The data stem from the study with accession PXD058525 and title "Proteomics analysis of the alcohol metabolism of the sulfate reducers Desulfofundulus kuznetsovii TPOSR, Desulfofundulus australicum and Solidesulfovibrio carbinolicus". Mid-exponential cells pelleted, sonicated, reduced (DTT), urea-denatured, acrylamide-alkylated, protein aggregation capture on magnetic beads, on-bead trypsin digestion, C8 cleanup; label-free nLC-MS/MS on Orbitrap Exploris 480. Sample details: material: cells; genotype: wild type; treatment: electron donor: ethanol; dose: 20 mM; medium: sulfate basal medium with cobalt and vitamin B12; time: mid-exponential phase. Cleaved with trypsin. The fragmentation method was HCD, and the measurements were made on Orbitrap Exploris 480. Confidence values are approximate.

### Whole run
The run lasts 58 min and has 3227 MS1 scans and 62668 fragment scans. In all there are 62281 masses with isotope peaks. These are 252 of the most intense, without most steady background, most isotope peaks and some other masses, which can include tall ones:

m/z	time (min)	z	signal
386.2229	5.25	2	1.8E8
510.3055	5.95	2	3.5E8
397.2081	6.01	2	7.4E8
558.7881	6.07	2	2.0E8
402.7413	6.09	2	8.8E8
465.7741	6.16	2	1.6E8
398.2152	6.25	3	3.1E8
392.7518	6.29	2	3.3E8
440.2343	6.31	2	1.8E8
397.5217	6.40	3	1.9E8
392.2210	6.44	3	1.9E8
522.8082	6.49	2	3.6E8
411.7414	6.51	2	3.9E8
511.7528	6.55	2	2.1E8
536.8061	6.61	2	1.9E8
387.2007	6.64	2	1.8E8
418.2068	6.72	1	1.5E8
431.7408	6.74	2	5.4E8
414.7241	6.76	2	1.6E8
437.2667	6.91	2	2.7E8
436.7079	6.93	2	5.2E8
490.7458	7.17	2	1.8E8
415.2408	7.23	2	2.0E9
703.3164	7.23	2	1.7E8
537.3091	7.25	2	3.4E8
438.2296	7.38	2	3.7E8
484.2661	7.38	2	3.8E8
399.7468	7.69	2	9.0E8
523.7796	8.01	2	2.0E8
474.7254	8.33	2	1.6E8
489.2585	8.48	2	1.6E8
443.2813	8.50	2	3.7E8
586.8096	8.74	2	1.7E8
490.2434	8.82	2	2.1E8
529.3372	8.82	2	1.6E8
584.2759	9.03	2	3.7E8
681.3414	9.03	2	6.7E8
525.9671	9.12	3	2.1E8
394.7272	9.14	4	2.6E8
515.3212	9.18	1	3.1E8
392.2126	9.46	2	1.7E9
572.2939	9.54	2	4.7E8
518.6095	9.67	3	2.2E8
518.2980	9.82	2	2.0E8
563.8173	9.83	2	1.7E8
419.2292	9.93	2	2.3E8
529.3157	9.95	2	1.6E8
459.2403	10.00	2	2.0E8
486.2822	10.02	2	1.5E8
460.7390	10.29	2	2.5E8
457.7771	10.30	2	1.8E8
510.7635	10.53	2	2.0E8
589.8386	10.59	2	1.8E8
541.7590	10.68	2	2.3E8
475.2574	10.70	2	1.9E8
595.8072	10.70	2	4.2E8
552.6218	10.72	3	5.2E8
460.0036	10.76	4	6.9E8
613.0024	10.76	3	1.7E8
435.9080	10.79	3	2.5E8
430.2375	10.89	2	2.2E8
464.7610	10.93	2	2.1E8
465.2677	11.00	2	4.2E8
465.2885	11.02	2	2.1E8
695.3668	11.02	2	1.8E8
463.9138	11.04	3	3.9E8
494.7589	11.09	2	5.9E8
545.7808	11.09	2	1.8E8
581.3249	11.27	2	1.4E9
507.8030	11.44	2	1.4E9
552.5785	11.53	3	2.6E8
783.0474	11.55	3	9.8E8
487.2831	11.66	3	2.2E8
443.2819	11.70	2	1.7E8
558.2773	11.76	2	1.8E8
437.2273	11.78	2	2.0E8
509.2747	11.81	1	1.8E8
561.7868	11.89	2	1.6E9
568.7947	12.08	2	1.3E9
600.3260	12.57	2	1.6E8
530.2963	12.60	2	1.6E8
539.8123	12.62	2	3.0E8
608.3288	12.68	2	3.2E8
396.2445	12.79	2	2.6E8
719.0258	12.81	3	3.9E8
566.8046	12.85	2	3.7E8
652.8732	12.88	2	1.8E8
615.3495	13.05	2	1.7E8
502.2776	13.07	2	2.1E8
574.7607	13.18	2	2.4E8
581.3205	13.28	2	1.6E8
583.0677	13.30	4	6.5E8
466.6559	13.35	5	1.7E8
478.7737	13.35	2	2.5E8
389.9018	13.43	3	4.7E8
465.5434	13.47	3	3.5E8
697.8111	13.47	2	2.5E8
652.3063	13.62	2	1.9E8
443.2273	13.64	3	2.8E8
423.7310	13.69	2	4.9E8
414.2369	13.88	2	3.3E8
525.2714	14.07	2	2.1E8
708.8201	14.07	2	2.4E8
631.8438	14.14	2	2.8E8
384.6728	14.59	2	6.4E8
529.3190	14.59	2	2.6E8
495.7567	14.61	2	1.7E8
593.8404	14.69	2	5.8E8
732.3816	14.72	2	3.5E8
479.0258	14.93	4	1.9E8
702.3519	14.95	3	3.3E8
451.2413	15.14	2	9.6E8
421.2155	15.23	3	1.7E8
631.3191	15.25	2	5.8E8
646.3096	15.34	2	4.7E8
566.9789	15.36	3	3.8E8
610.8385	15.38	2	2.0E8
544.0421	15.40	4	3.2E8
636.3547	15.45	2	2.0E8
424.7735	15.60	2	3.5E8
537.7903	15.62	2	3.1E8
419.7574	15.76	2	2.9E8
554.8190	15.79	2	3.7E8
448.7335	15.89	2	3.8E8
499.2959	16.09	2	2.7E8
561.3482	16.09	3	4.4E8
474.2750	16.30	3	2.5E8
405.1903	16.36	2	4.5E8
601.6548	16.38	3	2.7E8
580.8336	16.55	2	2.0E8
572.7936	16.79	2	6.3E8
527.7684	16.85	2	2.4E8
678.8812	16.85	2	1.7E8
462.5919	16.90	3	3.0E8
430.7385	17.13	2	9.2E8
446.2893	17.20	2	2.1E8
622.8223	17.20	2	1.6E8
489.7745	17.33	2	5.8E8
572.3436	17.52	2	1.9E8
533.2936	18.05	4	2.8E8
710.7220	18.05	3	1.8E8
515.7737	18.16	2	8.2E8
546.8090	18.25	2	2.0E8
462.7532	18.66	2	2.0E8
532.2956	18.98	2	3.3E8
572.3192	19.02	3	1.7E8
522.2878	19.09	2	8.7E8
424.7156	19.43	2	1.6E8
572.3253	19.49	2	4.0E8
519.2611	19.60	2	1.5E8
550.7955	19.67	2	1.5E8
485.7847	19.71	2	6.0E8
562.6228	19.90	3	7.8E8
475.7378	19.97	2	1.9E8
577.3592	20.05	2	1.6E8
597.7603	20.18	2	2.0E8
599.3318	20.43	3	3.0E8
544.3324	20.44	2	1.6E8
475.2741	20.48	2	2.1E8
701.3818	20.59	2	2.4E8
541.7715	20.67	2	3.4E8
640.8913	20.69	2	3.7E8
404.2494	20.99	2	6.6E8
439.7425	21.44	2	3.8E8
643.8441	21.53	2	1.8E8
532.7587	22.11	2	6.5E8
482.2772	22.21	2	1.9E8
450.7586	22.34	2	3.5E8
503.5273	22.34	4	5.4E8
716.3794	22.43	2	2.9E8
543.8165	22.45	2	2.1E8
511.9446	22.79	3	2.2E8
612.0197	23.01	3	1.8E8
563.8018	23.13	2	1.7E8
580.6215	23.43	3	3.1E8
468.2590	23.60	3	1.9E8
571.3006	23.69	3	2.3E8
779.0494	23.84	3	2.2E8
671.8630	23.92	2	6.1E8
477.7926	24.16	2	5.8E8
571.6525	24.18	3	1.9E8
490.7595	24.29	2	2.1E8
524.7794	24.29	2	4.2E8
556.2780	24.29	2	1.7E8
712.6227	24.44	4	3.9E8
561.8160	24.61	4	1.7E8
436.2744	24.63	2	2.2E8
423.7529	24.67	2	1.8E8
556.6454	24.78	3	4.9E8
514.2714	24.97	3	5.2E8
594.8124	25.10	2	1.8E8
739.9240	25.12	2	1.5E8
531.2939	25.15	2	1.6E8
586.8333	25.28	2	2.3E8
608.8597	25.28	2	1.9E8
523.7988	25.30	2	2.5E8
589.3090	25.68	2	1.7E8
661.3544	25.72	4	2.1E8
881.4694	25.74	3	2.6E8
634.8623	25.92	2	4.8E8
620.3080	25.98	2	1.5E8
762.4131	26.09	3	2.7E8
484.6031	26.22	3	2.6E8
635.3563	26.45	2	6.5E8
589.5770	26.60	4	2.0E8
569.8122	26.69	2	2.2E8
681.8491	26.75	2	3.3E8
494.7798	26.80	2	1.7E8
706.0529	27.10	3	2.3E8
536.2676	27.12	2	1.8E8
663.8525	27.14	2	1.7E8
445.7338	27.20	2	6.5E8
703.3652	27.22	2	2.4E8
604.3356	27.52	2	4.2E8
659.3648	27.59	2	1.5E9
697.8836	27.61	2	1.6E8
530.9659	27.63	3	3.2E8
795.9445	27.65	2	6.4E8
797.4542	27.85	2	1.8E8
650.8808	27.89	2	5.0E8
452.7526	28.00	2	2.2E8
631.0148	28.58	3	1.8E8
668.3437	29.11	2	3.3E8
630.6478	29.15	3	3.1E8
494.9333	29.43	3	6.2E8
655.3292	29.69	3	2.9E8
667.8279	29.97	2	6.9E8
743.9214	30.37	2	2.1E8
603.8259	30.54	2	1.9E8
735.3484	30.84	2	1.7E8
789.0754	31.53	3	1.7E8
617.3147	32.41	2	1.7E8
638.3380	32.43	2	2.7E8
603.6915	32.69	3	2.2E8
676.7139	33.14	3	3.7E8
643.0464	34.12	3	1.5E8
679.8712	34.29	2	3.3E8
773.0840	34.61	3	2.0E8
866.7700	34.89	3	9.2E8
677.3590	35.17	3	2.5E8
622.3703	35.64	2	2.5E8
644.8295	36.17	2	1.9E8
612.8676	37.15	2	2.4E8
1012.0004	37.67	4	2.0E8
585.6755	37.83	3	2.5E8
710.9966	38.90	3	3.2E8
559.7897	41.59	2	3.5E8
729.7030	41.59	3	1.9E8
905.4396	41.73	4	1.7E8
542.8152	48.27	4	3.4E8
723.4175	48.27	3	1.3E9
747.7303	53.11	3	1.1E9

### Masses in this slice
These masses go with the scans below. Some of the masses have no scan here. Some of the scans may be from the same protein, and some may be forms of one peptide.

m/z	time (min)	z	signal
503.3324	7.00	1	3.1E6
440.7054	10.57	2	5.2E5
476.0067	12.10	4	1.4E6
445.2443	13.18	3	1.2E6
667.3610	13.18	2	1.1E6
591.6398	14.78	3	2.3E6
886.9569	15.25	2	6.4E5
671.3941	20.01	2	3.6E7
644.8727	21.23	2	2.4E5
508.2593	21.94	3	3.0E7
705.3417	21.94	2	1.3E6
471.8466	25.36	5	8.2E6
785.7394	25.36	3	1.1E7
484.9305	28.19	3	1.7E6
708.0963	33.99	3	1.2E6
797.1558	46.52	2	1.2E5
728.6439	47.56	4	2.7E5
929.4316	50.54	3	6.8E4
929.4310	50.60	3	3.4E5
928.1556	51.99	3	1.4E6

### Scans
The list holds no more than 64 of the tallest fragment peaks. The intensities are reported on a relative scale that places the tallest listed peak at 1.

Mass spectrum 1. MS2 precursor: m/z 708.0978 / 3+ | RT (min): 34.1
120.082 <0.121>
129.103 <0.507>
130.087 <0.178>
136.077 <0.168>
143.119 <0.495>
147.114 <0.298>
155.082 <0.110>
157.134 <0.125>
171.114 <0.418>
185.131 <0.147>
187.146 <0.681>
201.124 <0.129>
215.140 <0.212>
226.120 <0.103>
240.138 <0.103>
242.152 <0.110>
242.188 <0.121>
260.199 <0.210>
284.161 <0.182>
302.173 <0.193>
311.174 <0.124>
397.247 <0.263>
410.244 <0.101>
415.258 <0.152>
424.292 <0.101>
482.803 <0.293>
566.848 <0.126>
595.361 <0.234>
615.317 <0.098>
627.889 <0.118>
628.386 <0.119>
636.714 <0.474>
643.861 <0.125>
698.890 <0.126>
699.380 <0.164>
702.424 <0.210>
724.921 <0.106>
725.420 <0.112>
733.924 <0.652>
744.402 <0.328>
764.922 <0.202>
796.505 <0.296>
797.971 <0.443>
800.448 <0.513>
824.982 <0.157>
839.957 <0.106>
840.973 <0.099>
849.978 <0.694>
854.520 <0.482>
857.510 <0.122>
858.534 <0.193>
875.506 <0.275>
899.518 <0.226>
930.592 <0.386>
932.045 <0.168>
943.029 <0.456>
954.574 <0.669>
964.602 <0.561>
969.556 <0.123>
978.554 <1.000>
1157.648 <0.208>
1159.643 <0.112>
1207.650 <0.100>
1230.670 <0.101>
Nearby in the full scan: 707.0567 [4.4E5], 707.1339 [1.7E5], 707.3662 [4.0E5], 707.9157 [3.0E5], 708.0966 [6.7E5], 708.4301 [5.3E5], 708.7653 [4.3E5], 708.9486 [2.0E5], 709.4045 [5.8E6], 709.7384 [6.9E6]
Annotation:
y(1)-18	129.103
y(1)-17	130.087
y(1)	147.114
y(3)^2	187.146
b(2)	215.140
internal LAG	242.152
y(2)-18	242.188
y(2)	260.199
b(3)-18	284.161
b(3)	302.173
b(4)-18	397.247
b(4)	415.258
y(12)^2	627.889
y(12)^2 isotope	628.386
y(18)^3	636.714
p-17^3	702.424
y(14)-18^2	724.921
y(14)-18^2 isotope	725.420
y(14)^2	733.924
y(15)^2	797.971
y(16)^2	854.520
b(17)^2	875.506
b(18)^2	932.045
y(18)^2	954.574
Best hit: TLSIIKPDAVERNLAGAILK
Probability: 90%
From: Nucleoside diphosphate kinase (ndk, A0A4V0YQQ5, Solidesulfovibrio carbinolicus)

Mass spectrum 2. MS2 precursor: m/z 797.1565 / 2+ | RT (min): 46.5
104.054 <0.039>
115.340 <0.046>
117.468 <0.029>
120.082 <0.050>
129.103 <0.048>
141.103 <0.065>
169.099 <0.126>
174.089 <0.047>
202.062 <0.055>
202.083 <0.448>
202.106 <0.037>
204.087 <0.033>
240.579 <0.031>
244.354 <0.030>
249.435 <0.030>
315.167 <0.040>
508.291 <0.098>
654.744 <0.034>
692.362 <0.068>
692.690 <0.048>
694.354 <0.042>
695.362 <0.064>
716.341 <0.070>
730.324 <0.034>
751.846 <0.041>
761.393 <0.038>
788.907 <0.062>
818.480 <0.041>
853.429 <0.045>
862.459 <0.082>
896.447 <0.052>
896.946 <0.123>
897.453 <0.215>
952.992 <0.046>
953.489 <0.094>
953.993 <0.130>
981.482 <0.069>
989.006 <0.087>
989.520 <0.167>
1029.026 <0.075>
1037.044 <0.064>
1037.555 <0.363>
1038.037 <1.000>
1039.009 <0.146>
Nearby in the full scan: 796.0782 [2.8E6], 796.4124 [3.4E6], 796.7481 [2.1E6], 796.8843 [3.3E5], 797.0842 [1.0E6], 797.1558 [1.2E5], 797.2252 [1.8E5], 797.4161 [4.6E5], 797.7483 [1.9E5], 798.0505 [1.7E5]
Annotation: no ion series assigned
Best hit: no peptide assigned

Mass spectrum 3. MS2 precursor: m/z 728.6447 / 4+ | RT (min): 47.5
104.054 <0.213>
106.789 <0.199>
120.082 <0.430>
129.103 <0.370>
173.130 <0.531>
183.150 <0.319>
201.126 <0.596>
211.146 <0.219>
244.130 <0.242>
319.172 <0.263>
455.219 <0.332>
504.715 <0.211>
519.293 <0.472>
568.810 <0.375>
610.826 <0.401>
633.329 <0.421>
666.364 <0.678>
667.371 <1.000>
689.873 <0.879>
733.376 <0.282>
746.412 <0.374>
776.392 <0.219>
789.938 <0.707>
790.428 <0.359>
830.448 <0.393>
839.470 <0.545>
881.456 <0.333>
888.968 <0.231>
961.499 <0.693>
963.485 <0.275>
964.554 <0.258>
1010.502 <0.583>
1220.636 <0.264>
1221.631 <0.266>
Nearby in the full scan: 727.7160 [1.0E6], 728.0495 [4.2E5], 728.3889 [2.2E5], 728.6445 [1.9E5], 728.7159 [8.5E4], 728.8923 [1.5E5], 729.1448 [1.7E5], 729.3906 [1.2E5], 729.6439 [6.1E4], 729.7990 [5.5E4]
Annotation:
immonium M	104.054
immonium F	120.082
y(1)-18	129.103
a(2)	173.130
b(2)	201.126
y(10)^2	568.810
y(11)^2	633.329
y(12)^2	689.873
y(13)^2	746.412
y(14)^2	789.938
y(15)-18^2	830.448
y(15)^2	839.470
y(8)	964.554
Best hit: SLVDFMTSGPVVVSILEGDDAIAKYRK picked at isotope +1
Probability: 90%
From: Nucleoside diphosphate kinase (ndk, A0A4V0YQQ5, Solidesulfovibrio carbinolicus)

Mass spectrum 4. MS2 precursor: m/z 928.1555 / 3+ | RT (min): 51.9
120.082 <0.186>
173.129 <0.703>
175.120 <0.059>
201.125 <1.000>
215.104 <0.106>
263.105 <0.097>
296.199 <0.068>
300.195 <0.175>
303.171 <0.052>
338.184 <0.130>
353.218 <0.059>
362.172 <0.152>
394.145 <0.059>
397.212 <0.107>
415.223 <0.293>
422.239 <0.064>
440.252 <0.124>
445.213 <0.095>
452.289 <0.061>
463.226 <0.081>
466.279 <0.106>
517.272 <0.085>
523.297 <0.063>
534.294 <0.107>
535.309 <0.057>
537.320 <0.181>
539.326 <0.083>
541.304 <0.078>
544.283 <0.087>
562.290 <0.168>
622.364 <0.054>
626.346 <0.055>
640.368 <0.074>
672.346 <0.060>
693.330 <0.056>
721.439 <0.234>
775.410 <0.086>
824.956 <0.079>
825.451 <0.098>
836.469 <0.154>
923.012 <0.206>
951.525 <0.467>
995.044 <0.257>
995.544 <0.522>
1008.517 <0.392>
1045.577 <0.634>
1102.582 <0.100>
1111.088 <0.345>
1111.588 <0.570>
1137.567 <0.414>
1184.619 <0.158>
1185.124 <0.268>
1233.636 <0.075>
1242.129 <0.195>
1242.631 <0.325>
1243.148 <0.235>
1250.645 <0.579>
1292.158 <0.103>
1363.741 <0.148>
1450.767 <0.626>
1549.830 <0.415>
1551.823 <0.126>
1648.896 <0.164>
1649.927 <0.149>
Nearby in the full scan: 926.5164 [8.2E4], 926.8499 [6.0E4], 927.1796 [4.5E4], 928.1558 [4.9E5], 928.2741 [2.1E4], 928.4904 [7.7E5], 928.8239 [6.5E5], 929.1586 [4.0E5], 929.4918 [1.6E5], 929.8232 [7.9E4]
Annotation:
immonium F	120.082
a(2)	173.129
y(1)	175.120
b(2)	201.125
internal VD	215.104
internal DF	263.105
internal PVV	296.199
b(3)	300.195
y(2)	338.184
internal GPVV	353.218
internal VDF	362.172
internal DFM	394.145
b(4)-18	397.212
b(4)	415.223
y(3)	466.279
a(5)	534.294
y(4)	537.320
b(5)-18	544.283
b(5)	562.290
b(6)	693.330
y(6)	721.439
y(14)^2	775.410
y(15)^2	824.956
y(15)^2 isotope	825.451
y(7)	836.469
y(17)^2	923.012
y(18)^2	951.525
y(19)^2	995.044
y(19)^2 isotope	995.544
y(9)	1008.517
y(20)^2	1045.577
y(21)-17^2	1102.582
y(21)^2	1111.088
y(21)^2 isotope	1111.588
y(10)	1137.567
y(22)^2	1184.619
y(22)^2 isotope	1185.124
b(12)	1233.636
y(23)^2	1242.129
y(23)^2 isotope	1242.631
y(11)	1250.645
y(12)	1363.741
y(13)	1450.767
y(14)	1549.830
y(15)	1648.896
Best hit: SLVDFMTSGPVVVSILEGDDAIAKYR
Probability: 99%
From: Nucleoside diphosphate kinase (ndk, A0A4V0YQQ5, Solidesulfovibrio carbinolicus)

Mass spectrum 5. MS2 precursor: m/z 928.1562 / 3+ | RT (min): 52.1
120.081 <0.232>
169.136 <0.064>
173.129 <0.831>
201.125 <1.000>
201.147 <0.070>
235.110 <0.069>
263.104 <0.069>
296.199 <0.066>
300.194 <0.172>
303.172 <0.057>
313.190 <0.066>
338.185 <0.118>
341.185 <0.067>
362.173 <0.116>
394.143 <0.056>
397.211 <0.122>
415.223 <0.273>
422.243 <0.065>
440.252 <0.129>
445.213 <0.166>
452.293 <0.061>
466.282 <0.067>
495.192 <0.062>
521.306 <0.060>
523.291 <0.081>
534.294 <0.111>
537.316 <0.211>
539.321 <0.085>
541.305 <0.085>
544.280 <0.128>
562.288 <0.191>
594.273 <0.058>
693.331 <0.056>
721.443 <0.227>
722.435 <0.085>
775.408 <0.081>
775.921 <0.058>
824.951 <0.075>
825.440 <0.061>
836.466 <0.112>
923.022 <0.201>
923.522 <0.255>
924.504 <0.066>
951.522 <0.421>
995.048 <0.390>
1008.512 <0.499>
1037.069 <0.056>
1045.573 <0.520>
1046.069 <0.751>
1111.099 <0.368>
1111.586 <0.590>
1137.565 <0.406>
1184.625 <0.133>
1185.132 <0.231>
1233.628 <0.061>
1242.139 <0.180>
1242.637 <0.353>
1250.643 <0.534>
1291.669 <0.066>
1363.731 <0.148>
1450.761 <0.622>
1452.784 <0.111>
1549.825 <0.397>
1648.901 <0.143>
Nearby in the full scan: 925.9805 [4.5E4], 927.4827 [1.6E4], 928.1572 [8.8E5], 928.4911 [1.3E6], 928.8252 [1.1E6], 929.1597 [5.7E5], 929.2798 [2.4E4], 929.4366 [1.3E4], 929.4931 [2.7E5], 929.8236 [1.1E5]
Same precursor as scan 4 and at about the same time. Recurring here: scan 4's y(15)^2, y(17)^2, y(18)^2, y(19)^2, y(20)^2, y(21)^2, y(22)^2 and y(23)^2.
Annotation:
immonium F	120.081
a(2)	173.129
b(2)	201.125
internal DF-28	235.110
internal DF	263.104
internal PVV	296.199
b(3)	300.194
y(2)	338.185
internal SGPV	341.185
internal VDF	362.173
internal DFM	394.143
b(4)-18	397.211
b(4)	415.223
y(3)	466.282
internal DFMT	495.192
a(5)	534.294
y(4)	537.316
b(5)-18	544.280
b(5)	562.288
b(6)	693.331
y(6)	721.443
y(14)^2	775.408
y(15)^2	824.951
y(7)	836.466
y(17)^2	923.022
y(17)^2 isotope	923.522
y(18)^2	951.522
y(19)^2	995.048
y(9)	1008.512
y(20)-17^2	1037.069
y(20)^2	1045.573
y(20)^2 isotope	1046.069
y(21)^2	1111.099
y(10)	1137.565
y(22)^2	1184.625
y(22)^2 isotope	1185.132
b(12)	1233.628
y(23)^2	1242.139
y(23)^2 isotope	1242.637
y(11)	1250.643
y(24)^2	1291.669
y(12)	1363.731
y(13)	1450.761
y(14)	1549.825
y(15)	1648.901
Best hit: SLVDFMTSGPVVVSILEGDDAIAKYR
Probability: 99%
From: Nucleoside diphosphate kinase (ndk, A0A4V0YQQ5, Solidesulfovibrio carbinolicus)

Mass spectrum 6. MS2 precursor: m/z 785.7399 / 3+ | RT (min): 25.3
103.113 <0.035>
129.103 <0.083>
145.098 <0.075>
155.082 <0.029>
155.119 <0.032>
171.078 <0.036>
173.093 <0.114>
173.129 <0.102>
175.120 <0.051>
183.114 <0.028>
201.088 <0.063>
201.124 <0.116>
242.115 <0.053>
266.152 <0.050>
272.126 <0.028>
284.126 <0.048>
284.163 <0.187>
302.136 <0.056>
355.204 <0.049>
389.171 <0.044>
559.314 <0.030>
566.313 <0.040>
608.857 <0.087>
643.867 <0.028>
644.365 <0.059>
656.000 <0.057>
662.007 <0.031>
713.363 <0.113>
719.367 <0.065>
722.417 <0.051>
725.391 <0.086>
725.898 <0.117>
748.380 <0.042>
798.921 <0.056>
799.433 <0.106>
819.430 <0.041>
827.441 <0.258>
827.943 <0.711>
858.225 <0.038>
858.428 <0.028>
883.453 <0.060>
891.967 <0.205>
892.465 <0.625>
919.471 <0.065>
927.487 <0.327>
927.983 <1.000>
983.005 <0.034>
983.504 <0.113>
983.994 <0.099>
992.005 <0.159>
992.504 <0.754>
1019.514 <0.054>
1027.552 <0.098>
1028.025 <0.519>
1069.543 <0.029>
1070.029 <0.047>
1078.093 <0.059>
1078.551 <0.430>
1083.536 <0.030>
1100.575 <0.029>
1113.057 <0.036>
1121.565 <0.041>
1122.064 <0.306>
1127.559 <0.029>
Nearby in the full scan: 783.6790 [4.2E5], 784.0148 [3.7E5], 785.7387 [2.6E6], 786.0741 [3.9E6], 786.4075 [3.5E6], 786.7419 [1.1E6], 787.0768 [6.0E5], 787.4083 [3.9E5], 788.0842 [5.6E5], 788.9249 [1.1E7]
Annotation:
a(2)	173.129
y(1)	175.120
b(2)-18	183.114
b(2)	201.124
internal AEA	272.126
internal TAE-18	284.126
b(3)-18	284.163
internal TAE	302.136
b(4)-18	355.204
internal STAE	389.171
y(4)	566.313
y(10)^2	643.867
y(5)	722.417
y(11)^2	725.391
y(11)^2 isotope	725.898
y(12)^2	798.921
y(13)^2	827.441
y(14)-17^2	883.453
y(14)^2	891.967
y(15)^2	927.487
y(16)-18^2	983.005
y(16)-17^2	983.504
y(16)^2	992.005
y(18)-17^2	1069.543
y(19)-17^2	1113.057
y(19)^2	1121.565
Best hit: LSTAEAEGFYAVHKERPFFR
Probability: 99%
From: Nucleoside diphosphate kinase (ndk, A0A4V0YQQ5, Solidesulfovibrio carbinolicus)

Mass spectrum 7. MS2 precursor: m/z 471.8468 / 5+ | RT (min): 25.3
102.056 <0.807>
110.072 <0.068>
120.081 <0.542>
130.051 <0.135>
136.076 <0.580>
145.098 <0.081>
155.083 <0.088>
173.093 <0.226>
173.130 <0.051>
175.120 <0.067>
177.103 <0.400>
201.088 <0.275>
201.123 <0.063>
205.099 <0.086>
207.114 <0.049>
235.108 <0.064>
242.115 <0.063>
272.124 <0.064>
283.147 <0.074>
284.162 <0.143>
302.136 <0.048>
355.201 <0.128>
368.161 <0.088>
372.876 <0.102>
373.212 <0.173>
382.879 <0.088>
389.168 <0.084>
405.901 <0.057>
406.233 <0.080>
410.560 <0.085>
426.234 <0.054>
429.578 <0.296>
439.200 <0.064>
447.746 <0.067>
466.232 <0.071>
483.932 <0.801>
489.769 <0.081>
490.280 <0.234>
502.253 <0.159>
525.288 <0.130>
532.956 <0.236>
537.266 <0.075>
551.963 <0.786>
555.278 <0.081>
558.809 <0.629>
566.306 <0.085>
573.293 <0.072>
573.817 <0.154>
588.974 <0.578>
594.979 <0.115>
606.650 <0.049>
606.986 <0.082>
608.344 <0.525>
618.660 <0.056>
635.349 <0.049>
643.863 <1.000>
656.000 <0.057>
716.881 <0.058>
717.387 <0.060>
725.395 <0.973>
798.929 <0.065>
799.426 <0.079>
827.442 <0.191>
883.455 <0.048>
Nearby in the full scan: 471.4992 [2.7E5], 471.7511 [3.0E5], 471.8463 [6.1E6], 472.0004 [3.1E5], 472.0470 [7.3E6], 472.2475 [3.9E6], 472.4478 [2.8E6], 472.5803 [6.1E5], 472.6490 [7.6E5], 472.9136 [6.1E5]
The same neutral mass as scan 6, at another charge and at about the same time. Shared peaks include that scan's b(2), y(1), y(10)^2, y(11)^2, y(12)^2 and y(13)^2.
Annotation:
immonium E	102.056
immonium H	110.072
immonium F	120.081
immonium Y	136.076
internal TA-28	145.098
internal TA-18	155.083
internal TA	173.093
a(2)	173.130
y(1)	175.120
internal GF-28	177.103
internal AE	201.088
b(2)	201.123
internal GF	205.099
internal YA-28	207.114
internal YA	235.108
internal AEA	272.124
b(3)-18	284.162
internal TAE	302.136
b(4)-18	355.201
internal GFY	368.161
y(8)^3	372.876
b(4)	373.212
internal STAE	389.168
y(9)^3	405.901
y(9)^3 isotope	406.233
y(6)^2	426.234
y(10)^3	429.578
internal GFYA	439.200
y(11)^3	483.932
y(7)^2	490.280
b(5)	502.253
y(12)^3	532.956
y(13)^3	551.963
b(6)-18	555.278
y(8)^2	558.809
b(6)	573.293
y(14)^3	594.979
y(9)^2	608.344
y(15)^3	618.660
y(10)-17^2	635.349
y(10)^2	643.863
y(11)-17^2	716.881
y(11)-17^2 isotope	717.387
y(11)^2	725.395
y(12)^2	798.929
y(12)^2 isotope	799.426
y(13)^2	827.442
y(14)-17^2	883.455
Best hit: LSTAEAEGFYAVHKERPFFR
Probability: 99%
From: Nucleoside diphosphate kinase (ndk, A0A4V0YQQ5, Solidesulfovibrio carbinolicus)

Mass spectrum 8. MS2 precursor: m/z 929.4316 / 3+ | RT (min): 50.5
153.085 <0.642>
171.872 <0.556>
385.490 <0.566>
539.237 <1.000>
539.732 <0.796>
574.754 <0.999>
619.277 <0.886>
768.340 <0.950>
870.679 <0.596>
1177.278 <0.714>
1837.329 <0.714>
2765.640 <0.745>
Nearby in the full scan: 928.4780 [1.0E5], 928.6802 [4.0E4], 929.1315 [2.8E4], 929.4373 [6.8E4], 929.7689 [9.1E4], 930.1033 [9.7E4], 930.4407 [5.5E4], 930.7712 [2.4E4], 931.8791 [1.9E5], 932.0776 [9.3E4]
Annotation:
b(11)-18^2	539.237
b(11)-17^2	539.732
b(12)-18^2	574.754
b(13)^2	619.277
b(8)	768.340
Best hit: NSVHGSDAPETAAVETGYFFSALEMVG
Probability: 60%
Alternative assignments: something unlisted - 40%
From: Nucleoside diphosphate kinase (ndk, A0A4V0YQQ5, Solidesulfovibrio carbinolicus), if the peptide is right

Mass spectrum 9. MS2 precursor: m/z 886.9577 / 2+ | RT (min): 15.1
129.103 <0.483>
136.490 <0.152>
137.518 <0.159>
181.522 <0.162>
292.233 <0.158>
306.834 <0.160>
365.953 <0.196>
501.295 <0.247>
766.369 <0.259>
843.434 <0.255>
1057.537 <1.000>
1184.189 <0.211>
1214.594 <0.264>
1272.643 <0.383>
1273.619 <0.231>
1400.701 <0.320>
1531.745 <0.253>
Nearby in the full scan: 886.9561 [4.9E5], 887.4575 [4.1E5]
Annotation:
b(5)	501.295
y(15)^2	766.369
y(10)	1057.537
y(12)	1272.643
y(14)	1400.701
y(15)	1531.745
Best hit: KLMGATNPANAEEGTIR
Probability: 90%
From: Nucleoside diphosphate kinase (ndk, A0A4V0YQQ5, Solidesulfovibrio carbinolicus)

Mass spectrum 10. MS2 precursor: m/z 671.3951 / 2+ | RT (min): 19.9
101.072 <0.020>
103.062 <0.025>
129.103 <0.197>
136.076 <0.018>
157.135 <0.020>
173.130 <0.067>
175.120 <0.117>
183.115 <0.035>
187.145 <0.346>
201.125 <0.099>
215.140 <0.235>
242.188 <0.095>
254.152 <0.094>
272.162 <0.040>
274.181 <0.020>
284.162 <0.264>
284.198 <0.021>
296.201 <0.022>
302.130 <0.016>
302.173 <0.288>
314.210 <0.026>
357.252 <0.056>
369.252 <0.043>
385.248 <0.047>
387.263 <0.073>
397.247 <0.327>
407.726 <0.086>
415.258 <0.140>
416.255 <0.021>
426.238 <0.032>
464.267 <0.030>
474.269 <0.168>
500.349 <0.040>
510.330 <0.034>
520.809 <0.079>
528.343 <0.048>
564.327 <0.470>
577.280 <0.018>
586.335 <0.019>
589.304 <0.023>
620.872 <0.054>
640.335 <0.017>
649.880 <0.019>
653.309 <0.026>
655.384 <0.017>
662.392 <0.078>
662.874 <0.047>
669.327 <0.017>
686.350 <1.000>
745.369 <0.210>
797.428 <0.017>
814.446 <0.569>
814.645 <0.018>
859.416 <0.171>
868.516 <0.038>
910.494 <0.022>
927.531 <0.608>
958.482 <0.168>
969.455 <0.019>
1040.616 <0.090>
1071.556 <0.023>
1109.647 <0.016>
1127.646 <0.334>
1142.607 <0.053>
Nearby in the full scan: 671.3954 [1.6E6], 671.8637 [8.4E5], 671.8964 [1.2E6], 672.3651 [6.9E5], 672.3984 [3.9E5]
Compared with scan 1, the neutral mass is about 780.50 Da lighter. The peaks in common include scan 1's b(2), b(3) and b(4). Moved by the same mass, divided by the ion's charge: that scan's y(15)^2 to 407.726 (y(7)^2 here), y(16)^2 to 464.267 (y(8)^2 here), y(18)^2 to 564.327 (y(10)^2 here).
Annotation:
y(1)	175.120
a(2)	187.145
b(2)	215.140
internal IK	242.188
a(3)	274.181
b(3)-18	284.162
internal LSI-18	296.201
b(3)	302.173
internal LSI	314.210
a(4)	387.263
b(4)-18	397.247
y(7)^2	407.726
b(4)	415.258
y(8)^2	464.267
y(4)	474.269
a(5)	500.349
b(5)-18	510.330
y(9)^2	520.809
b(5)	528.343
y(10)^2	564.327
y(11)^2	620.872
p-18^2	662.392
p-17^2	662.874
y(6)-17	669.327
y(6)	686.350
y(7)	814.446
b(8)	868.516
y(8)	927.531
y(9)	1040.616
y(10)-18	1109.647
y(10)	1127.646
Best hit: TLSIIKPDAVER
Probability: 99%
From: Nucleoside diphosphate kinase (ndk, A0A4V0YQQ5, Solidesulfovibrio carbinolicus)
Looks chimeric with: VTAIVNPASSPMR/2 at m/z 671.86, with b(2) 201.125, b(3) 272.162, b(4) 385.248, y(5) 577.280, y(7) 745.369, y(8) 859.416, y(9) 958.482, y(11) 1142.607

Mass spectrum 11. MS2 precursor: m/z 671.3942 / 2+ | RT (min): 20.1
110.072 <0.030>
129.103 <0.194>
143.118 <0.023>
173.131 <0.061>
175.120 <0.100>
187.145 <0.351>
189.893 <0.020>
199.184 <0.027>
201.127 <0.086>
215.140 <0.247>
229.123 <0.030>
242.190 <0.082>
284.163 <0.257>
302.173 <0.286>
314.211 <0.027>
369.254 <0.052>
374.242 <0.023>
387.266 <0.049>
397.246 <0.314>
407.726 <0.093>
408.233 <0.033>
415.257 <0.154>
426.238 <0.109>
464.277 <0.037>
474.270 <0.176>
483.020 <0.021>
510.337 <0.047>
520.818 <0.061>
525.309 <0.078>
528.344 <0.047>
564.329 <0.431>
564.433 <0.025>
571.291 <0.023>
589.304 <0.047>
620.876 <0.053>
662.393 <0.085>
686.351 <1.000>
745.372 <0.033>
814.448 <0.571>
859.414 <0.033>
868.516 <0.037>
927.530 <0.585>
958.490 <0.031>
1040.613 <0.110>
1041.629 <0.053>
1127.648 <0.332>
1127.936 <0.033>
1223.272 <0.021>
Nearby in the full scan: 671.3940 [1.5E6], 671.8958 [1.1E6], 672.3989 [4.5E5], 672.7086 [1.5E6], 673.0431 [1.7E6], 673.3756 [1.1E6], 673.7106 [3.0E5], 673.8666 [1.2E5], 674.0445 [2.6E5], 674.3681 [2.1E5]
The same precursor as scan 10 and at about the same time. Recurring here: that scan's y(6), y(7), y(7)^2, y(8), y(9), y(10), y(10)^2 and y(11)^2.
Annotation:
internal LS-28	173.131
y(1)	175.120
a(2)	187.145
internal LS	201.127
b(2)	215.140
internal IK	242.190
b(3)-18	284.163
b(3)	302.173
internal LSI	314.211
a(4)	387.266
b(4)-18	397.246
y(7)^2	407.726
b(4)	415.257
y(4)	474.270
b(5)-18	510.337
b(5)	528.344
y(10)^2	564.329
y(5)-18	571.291
y(5)	589.304
y(11)^2	620.876
p-18^2	662.393
y(6)	686.351
y(7)	814.448
b(8)	868.516
y(8)	927.530
y(9)	1040.613
y(10)	1127.648
Best hit: TLSIIKPDAVER
Probability: 99%
From: Nucleoside diphosphate kinase (ndk, A0A4V0YQQ5, Solidesulfovibrio carbinolicus)

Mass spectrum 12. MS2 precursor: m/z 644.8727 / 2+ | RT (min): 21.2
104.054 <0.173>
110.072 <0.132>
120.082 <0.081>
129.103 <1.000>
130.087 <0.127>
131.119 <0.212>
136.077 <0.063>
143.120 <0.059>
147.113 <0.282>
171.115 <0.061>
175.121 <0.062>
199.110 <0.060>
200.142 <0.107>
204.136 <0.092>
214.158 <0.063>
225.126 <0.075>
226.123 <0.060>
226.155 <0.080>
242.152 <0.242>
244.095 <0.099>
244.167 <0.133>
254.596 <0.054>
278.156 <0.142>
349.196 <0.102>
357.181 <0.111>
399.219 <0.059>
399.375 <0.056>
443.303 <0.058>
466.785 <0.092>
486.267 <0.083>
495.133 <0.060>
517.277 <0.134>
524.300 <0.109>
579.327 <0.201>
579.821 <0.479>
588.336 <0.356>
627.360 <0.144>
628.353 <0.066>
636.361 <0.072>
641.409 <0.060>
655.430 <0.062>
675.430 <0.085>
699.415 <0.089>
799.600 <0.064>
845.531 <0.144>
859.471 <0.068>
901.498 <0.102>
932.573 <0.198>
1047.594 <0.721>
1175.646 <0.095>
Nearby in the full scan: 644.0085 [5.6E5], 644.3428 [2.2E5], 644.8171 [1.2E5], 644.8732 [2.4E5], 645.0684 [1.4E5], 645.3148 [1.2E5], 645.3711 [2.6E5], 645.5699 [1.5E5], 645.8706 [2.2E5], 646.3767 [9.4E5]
Annotation:
immonium M	104.054
y(1)-18	129.103
y(1)-17	130.087
internal GL-28	143.120
y(1)	147.113
internal GL	171.115
a(2)	214.158
b(2)-17	225.126
b(2)	242.152
internal QD	244.095
y(2)	278.156
y(3)	349.196
b(3)	357.181
y(9)^2	466.785
y(10)^2	524.300
y(11)-18^2	579.327
y(11)-17^2	579.821
y(11)^2	588.336
p-17^2	636.361
y(6)	675.430
y(8)	845.531
y(9)	932.573
y(10)	1047.594
y(11)	1175.646
Best hit: IQDSGLKVVAMK
Probability: 99%
From: Nucleoside diphosphate kinase (ndk, A0A4V0YQQ5, Solidesulfovibrio carbinolicus)

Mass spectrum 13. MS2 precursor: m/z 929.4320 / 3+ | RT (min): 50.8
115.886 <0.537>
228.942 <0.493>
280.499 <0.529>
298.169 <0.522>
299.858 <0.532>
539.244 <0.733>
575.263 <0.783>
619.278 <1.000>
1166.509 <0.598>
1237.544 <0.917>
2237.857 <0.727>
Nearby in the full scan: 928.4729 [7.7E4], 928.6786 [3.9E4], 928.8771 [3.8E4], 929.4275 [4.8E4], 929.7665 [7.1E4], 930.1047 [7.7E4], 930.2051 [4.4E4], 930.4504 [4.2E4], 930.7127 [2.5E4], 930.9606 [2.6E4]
Annotation:
b(11)-18^2	539.244
b(13)^2	619.278
b(12)	1166.509
b(13)	1237.544
Best hit: NSVHGSDAPETAAVETGYFFSALEMVG
Probability: 60%
Alternative assignments: something unlisted - 40%
From: Nucleoside diphosphate kinase (ndk, A0A4V0YQQ5, Solidesulfovibrio carbinolicus), if the peptide is right

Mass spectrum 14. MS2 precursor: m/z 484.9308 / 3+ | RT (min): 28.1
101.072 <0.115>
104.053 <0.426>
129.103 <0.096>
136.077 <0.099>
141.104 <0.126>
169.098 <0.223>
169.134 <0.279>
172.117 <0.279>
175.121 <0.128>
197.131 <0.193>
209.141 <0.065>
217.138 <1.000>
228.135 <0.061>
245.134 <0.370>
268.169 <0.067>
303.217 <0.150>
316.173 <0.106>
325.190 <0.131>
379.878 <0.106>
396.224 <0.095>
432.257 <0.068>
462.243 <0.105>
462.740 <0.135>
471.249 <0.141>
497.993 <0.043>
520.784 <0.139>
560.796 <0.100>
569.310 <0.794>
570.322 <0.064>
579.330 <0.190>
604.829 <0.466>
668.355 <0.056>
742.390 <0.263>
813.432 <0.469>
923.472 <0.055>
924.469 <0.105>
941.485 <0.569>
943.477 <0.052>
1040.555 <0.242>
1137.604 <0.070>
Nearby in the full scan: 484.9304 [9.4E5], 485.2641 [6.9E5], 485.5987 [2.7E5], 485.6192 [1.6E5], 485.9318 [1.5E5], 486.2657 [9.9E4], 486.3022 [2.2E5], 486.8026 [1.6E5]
Annotation:
immonium Q	101.072
immonium M	104.053
immonium Y	136.077
internal AP-28	141.104
internal AP	169.098
internal PV-28	169.134
y(1)	175.121
internal PV	197.131
a(2)	217.138
internal VQ	228.135
b(2)	245.134
internal APV	268.169
y(2)	303.217
b(3)	316.173
internal PVQ	325.190
y(9)^3	379.878
internal APVQ	396.224
y(3)	432.257
y(7)-18^2	462.243
y(7)-17^2	462.740
y(7)^2	471.249
y(8)^2	520.784
y(9)-17^2	560.796
y(9)^2	569.310
y(4)	579.330
y(10)^2	604.829
y(5)	742.390
y(6)	813.432
y(7)-18	923.472
y(7)-17	924.469
y(7)	941.485
y(8)	1040.555
y(9)	1137.604
Best hit: MLAPVQAYFEKR
Probability: 99%
From: Lactate utilization protein (C3Y92_04950, A0A4P6HHM0, Solidesulfovibrio carbinolicus)

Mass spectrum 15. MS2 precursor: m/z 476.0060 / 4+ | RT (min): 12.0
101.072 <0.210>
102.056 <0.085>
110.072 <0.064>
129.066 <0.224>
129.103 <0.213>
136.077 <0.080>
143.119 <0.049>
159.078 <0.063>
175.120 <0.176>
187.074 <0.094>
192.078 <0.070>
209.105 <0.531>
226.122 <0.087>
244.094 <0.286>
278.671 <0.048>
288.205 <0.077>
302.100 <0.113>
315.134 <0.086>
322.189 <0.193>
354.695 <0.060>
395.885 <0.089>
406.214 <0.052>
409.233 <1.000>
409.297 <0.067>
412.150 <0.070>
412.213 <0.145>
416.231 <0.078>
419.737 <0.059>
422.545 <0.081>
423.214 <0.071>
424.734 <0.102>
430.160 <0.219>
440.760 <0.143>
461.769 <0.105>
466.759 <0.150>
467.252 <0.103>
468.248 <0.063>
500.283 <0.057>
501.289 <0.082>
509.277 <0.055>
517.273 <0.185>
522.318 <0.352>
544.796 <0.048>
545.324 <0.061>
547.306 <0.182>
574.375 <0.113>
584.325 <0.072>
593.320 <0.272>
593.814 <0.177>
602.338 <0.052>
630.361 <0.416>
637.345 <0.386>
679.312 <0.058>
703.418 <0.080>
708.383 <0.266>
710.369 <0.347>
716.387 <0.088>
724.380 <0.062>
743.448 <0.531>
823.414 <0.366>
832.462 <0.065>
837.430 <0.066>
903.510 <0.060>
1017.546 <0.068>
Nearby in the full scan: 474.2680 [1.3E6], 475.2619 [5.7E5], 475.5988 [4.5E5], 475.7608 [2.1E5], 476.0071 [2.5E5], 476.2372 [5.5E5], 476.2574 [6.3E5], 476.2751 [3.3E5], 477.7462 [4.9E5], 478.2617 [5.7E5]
Annotation:
immonium E	102.056
y(1)-18	129.103
y(11)^3	395.885
b(5)	501.289
y(9)^2	509.277
y(10)^2	544.796
y(5)	574.375
b(6)-18	584.325
y(11)^2	593.320
b(6)	602.338
y(6)	703.418
b(7)	716.387
y(7)	832.462
y(8)	903.510
y(9)	1017.546
Best hit: KLMGATNPANAEEGTIRK
Probability: 90%
From: Nucleoside diphosphate kinase (ndk, A0A4V0YQQ5, Solidesulfovibrio carbinolicus)

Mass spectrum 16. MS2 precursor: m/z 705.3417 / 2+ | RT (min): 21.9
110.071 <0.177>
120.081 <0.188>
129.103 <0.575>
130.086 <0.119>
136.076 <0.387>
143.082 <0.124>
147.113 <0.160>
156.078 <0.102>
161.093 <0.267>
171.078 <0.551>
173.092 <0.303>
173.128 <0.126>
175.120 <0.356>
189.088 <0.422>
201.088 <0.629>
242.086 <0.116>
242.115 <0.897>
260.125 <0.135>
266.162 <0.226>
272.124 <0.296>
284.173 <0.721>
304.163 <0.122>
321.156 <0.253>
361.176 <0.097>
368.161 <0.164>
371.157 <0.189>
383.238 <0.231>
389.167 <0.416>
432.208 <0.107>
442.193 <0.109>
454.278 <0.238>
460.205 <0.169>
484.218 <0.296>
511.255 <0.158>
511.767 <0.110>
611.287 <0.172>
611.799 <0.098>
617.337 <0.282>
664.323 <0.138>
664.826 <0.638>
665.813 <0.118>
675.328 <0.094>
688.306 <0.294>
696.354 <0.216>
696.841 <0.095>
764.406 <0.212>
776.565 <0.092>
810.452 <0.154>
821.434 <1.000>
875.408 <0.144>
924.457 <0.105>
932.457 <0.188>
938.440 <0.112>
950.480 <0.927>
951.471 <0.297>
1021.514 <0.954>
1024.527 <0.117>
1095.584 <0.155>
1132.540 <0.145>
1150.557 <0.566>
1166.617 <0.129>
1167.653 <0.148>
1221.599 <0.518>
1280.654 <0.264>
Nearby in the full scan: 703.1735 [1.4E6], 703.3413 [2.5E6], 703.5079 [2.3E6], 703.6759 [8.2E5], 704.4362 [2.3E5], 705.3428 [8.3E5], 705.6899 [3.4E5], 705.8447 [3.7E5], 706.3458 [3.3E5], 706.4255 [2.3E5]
Annotation:
immonium H	110.071
immonium F	120.081
y(1)-18	129.103
y(1)-17	130.086
immonium Y	136.076
y(1)	147.113
a(2)	161.093
b(2)-18	171.078
internal TA	173.092
b(2)	189.088
internal AE	201.088
b(3)-18	242.115
b(3)	260.125
y(2)-18	266.162
internal AEA	272.124
y(2)	284.173
a(4)	361.176
internal GFY	368.161
b(4)-18	371.157
y(3)	383.238
b(4)	389.167
a(5)	432.208
b(5)-18	442.193
y(4)	454.278
b(5)	460.205
y(9)^2	511.255
y(5)	617.337
y(6)	764.406
y(7)	821.434
y(8)-18	932.457
y(8)	950.480
y(9)	1021.514
y(10)-18	1132.540
y(10)	1150.557
y(11)	1221.599
Best hit: STAEAEGFYAVHK
Probability: 99%
From: Nucleoside diphosphate kinase (ndk, A0A4V0YQQ5, Solidesulfovibrio carbinolicus)

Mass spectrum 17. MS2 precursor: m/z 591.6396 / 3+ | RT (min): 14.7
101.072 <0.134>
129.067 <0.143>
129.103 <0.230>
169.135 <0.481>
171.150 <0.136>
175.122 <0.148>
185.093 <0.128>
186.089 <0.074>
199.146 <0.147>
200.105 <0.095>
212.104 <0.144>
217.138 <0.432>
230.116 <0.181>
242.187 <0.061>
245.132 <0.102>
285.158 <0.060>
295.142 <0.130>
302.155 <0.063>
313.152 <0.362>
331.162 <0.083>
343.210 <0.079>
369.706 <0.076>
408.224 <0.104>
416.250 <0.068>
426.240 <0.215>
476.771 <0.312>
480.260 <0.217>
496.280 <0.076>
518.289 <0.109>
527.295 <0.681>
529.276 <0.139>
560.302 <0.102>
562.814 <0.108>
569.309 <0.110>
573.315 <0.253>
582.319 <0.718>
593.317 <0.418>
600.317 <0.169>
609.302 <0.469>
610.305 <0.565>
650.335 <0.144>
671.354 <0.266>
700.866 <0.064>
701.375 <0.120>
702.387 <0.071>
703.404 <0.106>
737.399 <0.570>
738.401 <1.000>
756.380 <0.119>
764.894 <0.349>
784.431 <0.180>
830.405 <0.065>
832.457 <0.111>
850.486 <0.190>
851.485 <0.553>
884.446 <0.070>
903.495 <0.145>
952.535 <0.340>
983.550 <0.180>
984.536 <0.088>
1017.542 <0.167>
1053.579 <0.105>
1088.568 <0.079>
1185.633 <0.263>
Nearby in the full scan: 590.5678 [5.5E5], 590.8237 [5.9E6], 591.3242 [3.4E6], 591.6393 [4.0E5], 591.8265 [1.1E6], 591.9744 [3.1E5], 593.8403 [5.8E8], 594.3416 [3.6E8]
Relative to scan 15, this peptide measures about 128.10 Da lighter. Shared peaks include scan 15's y(6), y(7), y(8), y(9) and y(11)^2.
Annotation:
y(1)-18	129.103
a(2)	217.138
b(2)	245.132
b(3)	302.155
y(6)-18^2	343.210
y(7)-17^2	408.224
y(11)^2	593.317
y(12)^2	650.335
y(13)^2	700.866
y(6)	703.404
b(8)	756.380
y(15)^2	764.894
y(16)^2	830.405
y(7)	832.457
y(8)	903.495
y(9)	1017.542
y(10)	1088.568
y(11)	1185.633
Best hit: LMGATNPANAEEGTIRK
Probability: 99%
From: Nucleoside diphosphate kinase (ndk, A0A4V0YQQ5, Solidesulfovibrio carbinolicus)
Looks chimeric with: GATTLKEFASR/2 at m/z 590.82, with b(2) 129.067, y(1) 175.122, b(3) 230.116, b(4) 331.162, y(4) 480.260, y(5) 609.302, y(6) 737.399, y(7) 850.486

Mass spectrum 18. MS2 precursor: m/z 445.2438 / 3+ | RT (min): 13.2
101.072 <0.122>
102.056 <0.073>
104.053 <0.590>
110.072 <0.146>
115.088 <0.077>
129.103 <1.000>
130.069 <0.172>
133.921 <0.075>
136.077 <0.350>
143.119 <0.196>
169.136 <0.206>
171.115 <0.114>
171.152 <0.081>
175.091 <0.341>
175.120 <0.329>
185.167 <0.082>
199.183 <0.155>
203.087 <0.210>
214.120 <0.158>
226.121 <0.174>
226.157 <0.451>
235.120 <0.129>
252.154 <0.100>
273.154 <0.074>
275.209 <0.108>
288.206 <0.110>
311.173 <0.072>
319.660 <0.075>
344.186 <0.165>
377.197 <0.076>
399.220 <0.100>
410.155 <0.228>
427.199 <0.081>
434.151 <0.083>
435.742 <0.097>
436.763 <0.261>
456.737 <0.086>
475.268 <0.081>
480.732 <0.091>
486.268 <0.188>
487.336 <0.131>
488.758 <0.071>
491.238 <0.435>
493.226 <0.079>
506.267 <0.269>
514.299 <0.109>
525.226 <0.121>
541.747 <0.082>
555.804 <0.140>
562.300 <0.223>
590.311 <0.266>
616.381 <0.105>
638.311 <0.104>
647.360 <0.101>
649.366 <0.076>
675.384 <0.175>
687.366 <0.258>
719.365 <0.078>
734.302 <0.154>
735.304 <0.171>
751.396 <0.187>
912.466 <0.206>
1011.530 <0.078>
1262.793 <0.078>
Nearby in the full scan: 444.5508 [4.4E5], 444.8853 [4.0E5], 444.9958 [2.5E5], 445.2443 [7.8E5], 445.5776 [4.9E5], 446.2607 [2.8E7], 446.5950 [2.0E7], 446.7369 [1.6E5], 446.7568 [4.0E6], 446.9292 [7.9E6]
Annotation:
immonium M	104.053
immonium Y	136.077
y(1)	175.120
internal PVN	311.173
y(6)^2	344.186
y(3)	377.197
y(4)	491.238
b(10)-17^2	506.267
y(5)	590.311
b(6)	647.360
y(6)	687.366
b(10)-17	1011.530
Best hit: VKNYAAPVNAMR
Probability: 90%
From: Lactate utilization protein (C3Y92_04950, A0A4P6HHM0, Solidesulfovibrio carbinolicus)

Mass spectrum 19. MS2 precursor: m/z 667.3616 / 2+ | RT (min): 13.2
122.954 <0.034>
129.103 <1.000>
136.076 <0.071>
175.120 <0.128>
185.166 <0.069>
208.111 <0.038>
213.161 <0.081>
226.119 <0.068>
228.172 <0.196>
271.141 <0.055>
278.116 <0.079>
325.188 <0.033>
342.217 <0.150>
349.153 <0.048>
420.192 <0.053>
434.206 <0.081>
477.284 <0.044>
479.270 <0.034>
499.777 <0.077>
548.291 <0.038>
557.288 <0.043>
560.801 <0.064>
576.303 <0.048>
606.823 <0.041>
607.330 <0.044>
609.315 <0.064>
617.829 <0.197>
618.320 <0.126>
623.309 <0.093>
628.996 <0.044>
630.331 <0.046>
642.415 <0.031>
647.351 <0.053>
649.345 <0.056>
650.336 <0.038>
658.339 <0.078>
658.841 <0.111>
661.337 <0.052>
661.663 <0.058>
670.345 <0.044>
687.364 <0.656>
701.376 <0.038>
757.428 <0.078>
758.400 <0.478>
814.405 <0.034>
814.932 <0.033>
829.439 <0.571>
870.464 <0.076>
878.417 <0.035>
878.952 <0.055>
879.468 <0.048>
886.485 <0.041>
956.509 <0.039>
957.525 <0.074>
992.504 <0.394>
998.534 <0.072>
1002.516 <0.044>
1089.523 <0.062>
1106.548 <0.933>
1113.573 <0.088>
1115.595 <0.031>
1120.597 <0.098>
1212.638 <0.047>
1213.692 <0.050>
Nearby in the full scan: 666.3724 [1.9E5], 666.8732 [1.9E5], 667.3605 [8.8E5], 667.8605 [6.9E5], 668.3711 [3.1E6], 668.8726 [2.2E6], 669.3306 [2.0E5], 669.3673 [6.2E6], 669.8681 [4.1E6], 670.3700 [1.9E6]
The same neutral mass as scan 18, at another charge and at about the same time. Shared peaks include that scan's b(6), y(1) and y(6).
Annotation:
immonium Y	136.076
y(1)	175.120
b(2)	228.172
internal NY	278.116
b(3)-17	325.188
b(3)	342.217
internal NYA	349.153
internal NYAA	420.192
b(9)^2	479.270
y(11)-17^2	609.315
y(11)^2	617.829
b(6)-17	630.331
b(6)	647.351
p-17^2	658.841
y(6)-17	670.345
y(6)	687.364
y(7)	758.400
y(8)	829.439
b(9)	957.525
y(9)	992.504
y(10)-17	1089.523
y(10)	1106.548
Best hit: VKNYAAPVNAMR
Probability: 99%
From: Lactate utilization protein (C3Y92_04950, A0A4P6HHM0, Solidesulfovibrio carbinolicus)

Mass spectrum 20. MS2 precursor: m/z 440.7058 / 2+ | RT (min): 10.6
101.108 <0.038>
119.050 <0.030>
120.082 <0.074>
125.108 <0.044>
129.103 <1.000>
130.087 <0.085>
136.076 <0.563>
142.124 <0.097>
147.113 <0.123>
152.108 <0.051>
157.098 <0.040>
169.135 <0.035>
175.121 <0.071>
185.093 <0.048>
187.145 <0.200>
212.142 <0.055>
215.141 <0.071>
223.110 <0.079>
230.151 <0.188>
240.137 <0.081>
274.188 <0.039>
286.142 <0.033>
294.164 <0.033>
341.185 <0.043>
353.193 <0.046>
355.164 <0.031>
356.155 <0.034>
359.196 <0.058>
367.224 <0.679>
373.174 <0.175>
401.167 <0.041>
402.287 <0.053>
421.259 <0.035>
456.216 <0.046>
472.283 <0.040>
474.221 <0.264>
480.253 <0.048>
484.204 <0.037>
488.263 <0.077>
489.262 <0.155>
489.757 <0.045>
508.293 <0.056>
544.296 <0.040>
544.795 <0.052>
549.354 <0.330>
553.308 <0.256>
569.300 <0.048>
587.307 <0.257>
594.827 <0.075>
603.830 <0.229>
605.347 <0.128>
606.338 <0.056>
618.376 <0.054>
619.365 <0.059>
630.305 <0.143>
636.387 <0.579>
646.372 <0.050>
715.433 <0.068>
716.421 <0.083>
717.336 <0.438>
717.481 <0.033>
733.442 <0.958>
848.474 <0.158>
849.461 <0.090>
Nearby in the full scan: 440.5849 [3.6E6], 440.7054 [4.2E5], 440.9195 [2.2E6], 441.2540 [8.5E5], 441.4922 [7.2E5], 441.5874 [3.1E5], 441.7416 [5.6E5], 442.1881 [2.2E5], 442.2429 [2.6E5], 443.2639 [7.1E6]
Annotation: no ion series assigned
Best hit: none found

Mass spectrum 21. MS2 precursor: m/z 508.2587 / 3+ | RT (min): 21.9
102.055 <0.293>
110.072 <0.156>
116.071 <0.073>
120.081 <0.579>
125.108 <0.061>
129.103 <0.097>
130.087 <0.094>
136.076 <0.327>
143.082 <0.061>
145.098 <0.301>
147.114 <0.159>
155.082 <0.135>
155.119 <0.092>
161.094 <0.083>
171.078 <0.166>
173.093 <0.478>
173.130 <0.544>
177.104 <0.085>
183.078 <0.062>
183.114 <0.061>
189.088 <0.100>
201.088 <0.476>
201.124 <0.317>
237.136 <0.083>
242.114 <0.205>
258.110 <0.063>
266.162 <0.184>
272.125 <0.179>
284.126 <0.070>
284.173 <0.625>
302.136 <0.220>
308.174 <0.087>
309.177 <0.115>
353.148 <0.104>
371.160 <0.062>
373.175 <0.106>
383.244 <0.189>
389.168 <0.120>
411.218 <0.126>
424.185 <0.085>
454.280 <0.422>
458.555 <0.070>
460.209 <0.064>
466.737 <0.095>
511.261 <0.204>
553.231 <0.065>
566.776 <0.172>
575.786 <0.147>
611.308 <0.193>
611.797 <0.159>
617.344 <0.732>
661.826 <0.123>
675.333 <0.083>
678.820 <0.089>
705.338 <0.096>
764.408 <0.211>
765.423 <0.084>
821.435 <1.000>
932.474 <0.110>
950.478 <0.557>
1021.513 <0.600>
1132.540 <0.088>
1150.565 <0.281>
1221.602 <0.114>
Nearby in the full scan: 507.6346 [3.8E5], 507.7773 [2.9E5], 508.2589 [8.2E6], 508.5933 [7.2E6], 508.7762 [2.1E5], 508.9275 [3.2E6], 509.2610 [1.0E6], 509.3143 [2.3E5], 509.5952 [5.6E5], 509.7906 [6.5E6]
Compared with scan 16, this peptide measures about 113.09 Da heavier. The two peak together, so the shorter may have broken off the longer in the ion source. Recurring here: scan 16's y(5), y(6), y(7), y(8), y(9), y(9)^2, y(10) and y(11).
Annotation:
immonium E	102.055
immonium H	110.072
immonium F	120.081
y(1)-18	129.103
y(1)-17	130.087
immonium Y	136.076
internal TA-28	145.098
y(1)	147.114
internal TA-18	155.082
internal ST-28	161.094
internal ST-18	171.078
internal TA	173.093
a(2)	173.130
internal AE-18	183.078
b(2)-18	183.114
internal ST	189.088
internal AE	201.088
b(2)	201.124
internal VH	237.136
internal AEG	258.110
y(2)-18	266.162
internal AEA	272.125
internal TAE-18	284.126
y(2)	284.173
internal TAE	302.136
internal AVH	308.174
y(5)^2	309.177
internal TAEA	373.175
y(3)	383.244
internal STAE	389.168
y(7)^2	411.218
y(4)	454.280
y(8)-18^2	466.737
y(9)^2	511.261
y(10)-18^2	566.776
y(10)^2	575.786
y(11)^2	611.308
y(5)	617.344
y(12)^2	661.826
y(13)^2	705.338
y(6)	764.408
y(7)	821.435
y(8)-18	932.474
y(8)	950.478
y(9)	1021.513
y(10)-18	1132.540
y(10)	1150.565
y(11)	1221.602
Best hit: LSTAEAEGFYAVHK
Probability: 99%
From: Nucleoside diphosphate kinase (ndk, A0A4V0YQQ5, Solidesulfovibrio carbinolicus)

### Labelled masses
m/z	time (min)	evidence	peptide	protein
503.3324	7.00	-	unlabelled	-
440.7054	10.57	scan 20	unlabelled	-
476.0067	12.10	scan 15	KLMGATNPANAEEGTIRK	ndk
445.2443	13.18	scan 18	VKNYAAPVNAMR	Lactate utilization protein (A0A4P6HHM0)
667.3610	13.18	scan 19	VKNYAAPVNAMR	Lactate utilization protein (A0A4P6HHM0)
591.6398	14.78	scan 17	LMGATNPANAEEGTIRK	ndk
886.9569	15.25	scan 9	KLMGATNPANAEEGTIR	ndk
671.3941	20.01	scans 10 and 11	TLSIIKPDAVER	ndk
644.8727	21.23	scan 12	IQDSGLKVVAMK	ndk
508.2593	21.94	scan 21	LSTAEAEGFYAVHK	ndk
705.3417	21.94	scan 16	STAEAEGFYAVHK	ndk
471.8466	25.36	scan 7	LSTAEAEGFYAVHKERPFFR	ndk
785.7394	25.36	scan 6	LSTAEAEGFYAVHKERPFFR	ndk
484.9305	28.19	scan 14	MLAPVQAYFEKR	Lactate utilization protein (A0A4P6HHM0)
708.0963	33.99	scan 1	TLSIIKPDAVERNLAGAILK	ndk
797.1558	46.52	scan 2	unlabelled	-
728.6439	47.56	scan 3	SLVDFMTSGPVVVSILEGDDAIAKYRK picked at isotope +1	ndk
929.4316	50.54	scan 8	NSVHGSDAPETAAVETGYFFSALEMVG (uncertain)	ndk, if the peptide is right
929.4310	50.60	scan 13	NSVHGSDAPETAAVETGYFFSALEMVG (uncertain)	ndk, if the peptide is right
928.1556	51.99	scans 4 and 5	SLVDFMTSGPVVVSILEGDDAIAKYR	ndk

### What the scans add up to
- Scans 1, 3, 4, 5, 6, 7, 9, 10, 11, 12, 15, 16, 17 and 21: 11 peptides of Nucleoside diphosphate kinase (ndk, A0A4V0YQQ5, Solidesulfovibrio carbinolicus). These scans cover residues 4-23, 25-36 and 40-103 of its 138 residues. Scans 8 and 13 may belong here too.
- Scans 14, 18 and 19: 2 peptides of Lactate utilization protein (C3Y92_04950, A0A4P6HHM0, Solidesulfovibrio carbinolicus). These scans cover residues 1-12 and 157-168 of its 217 residues.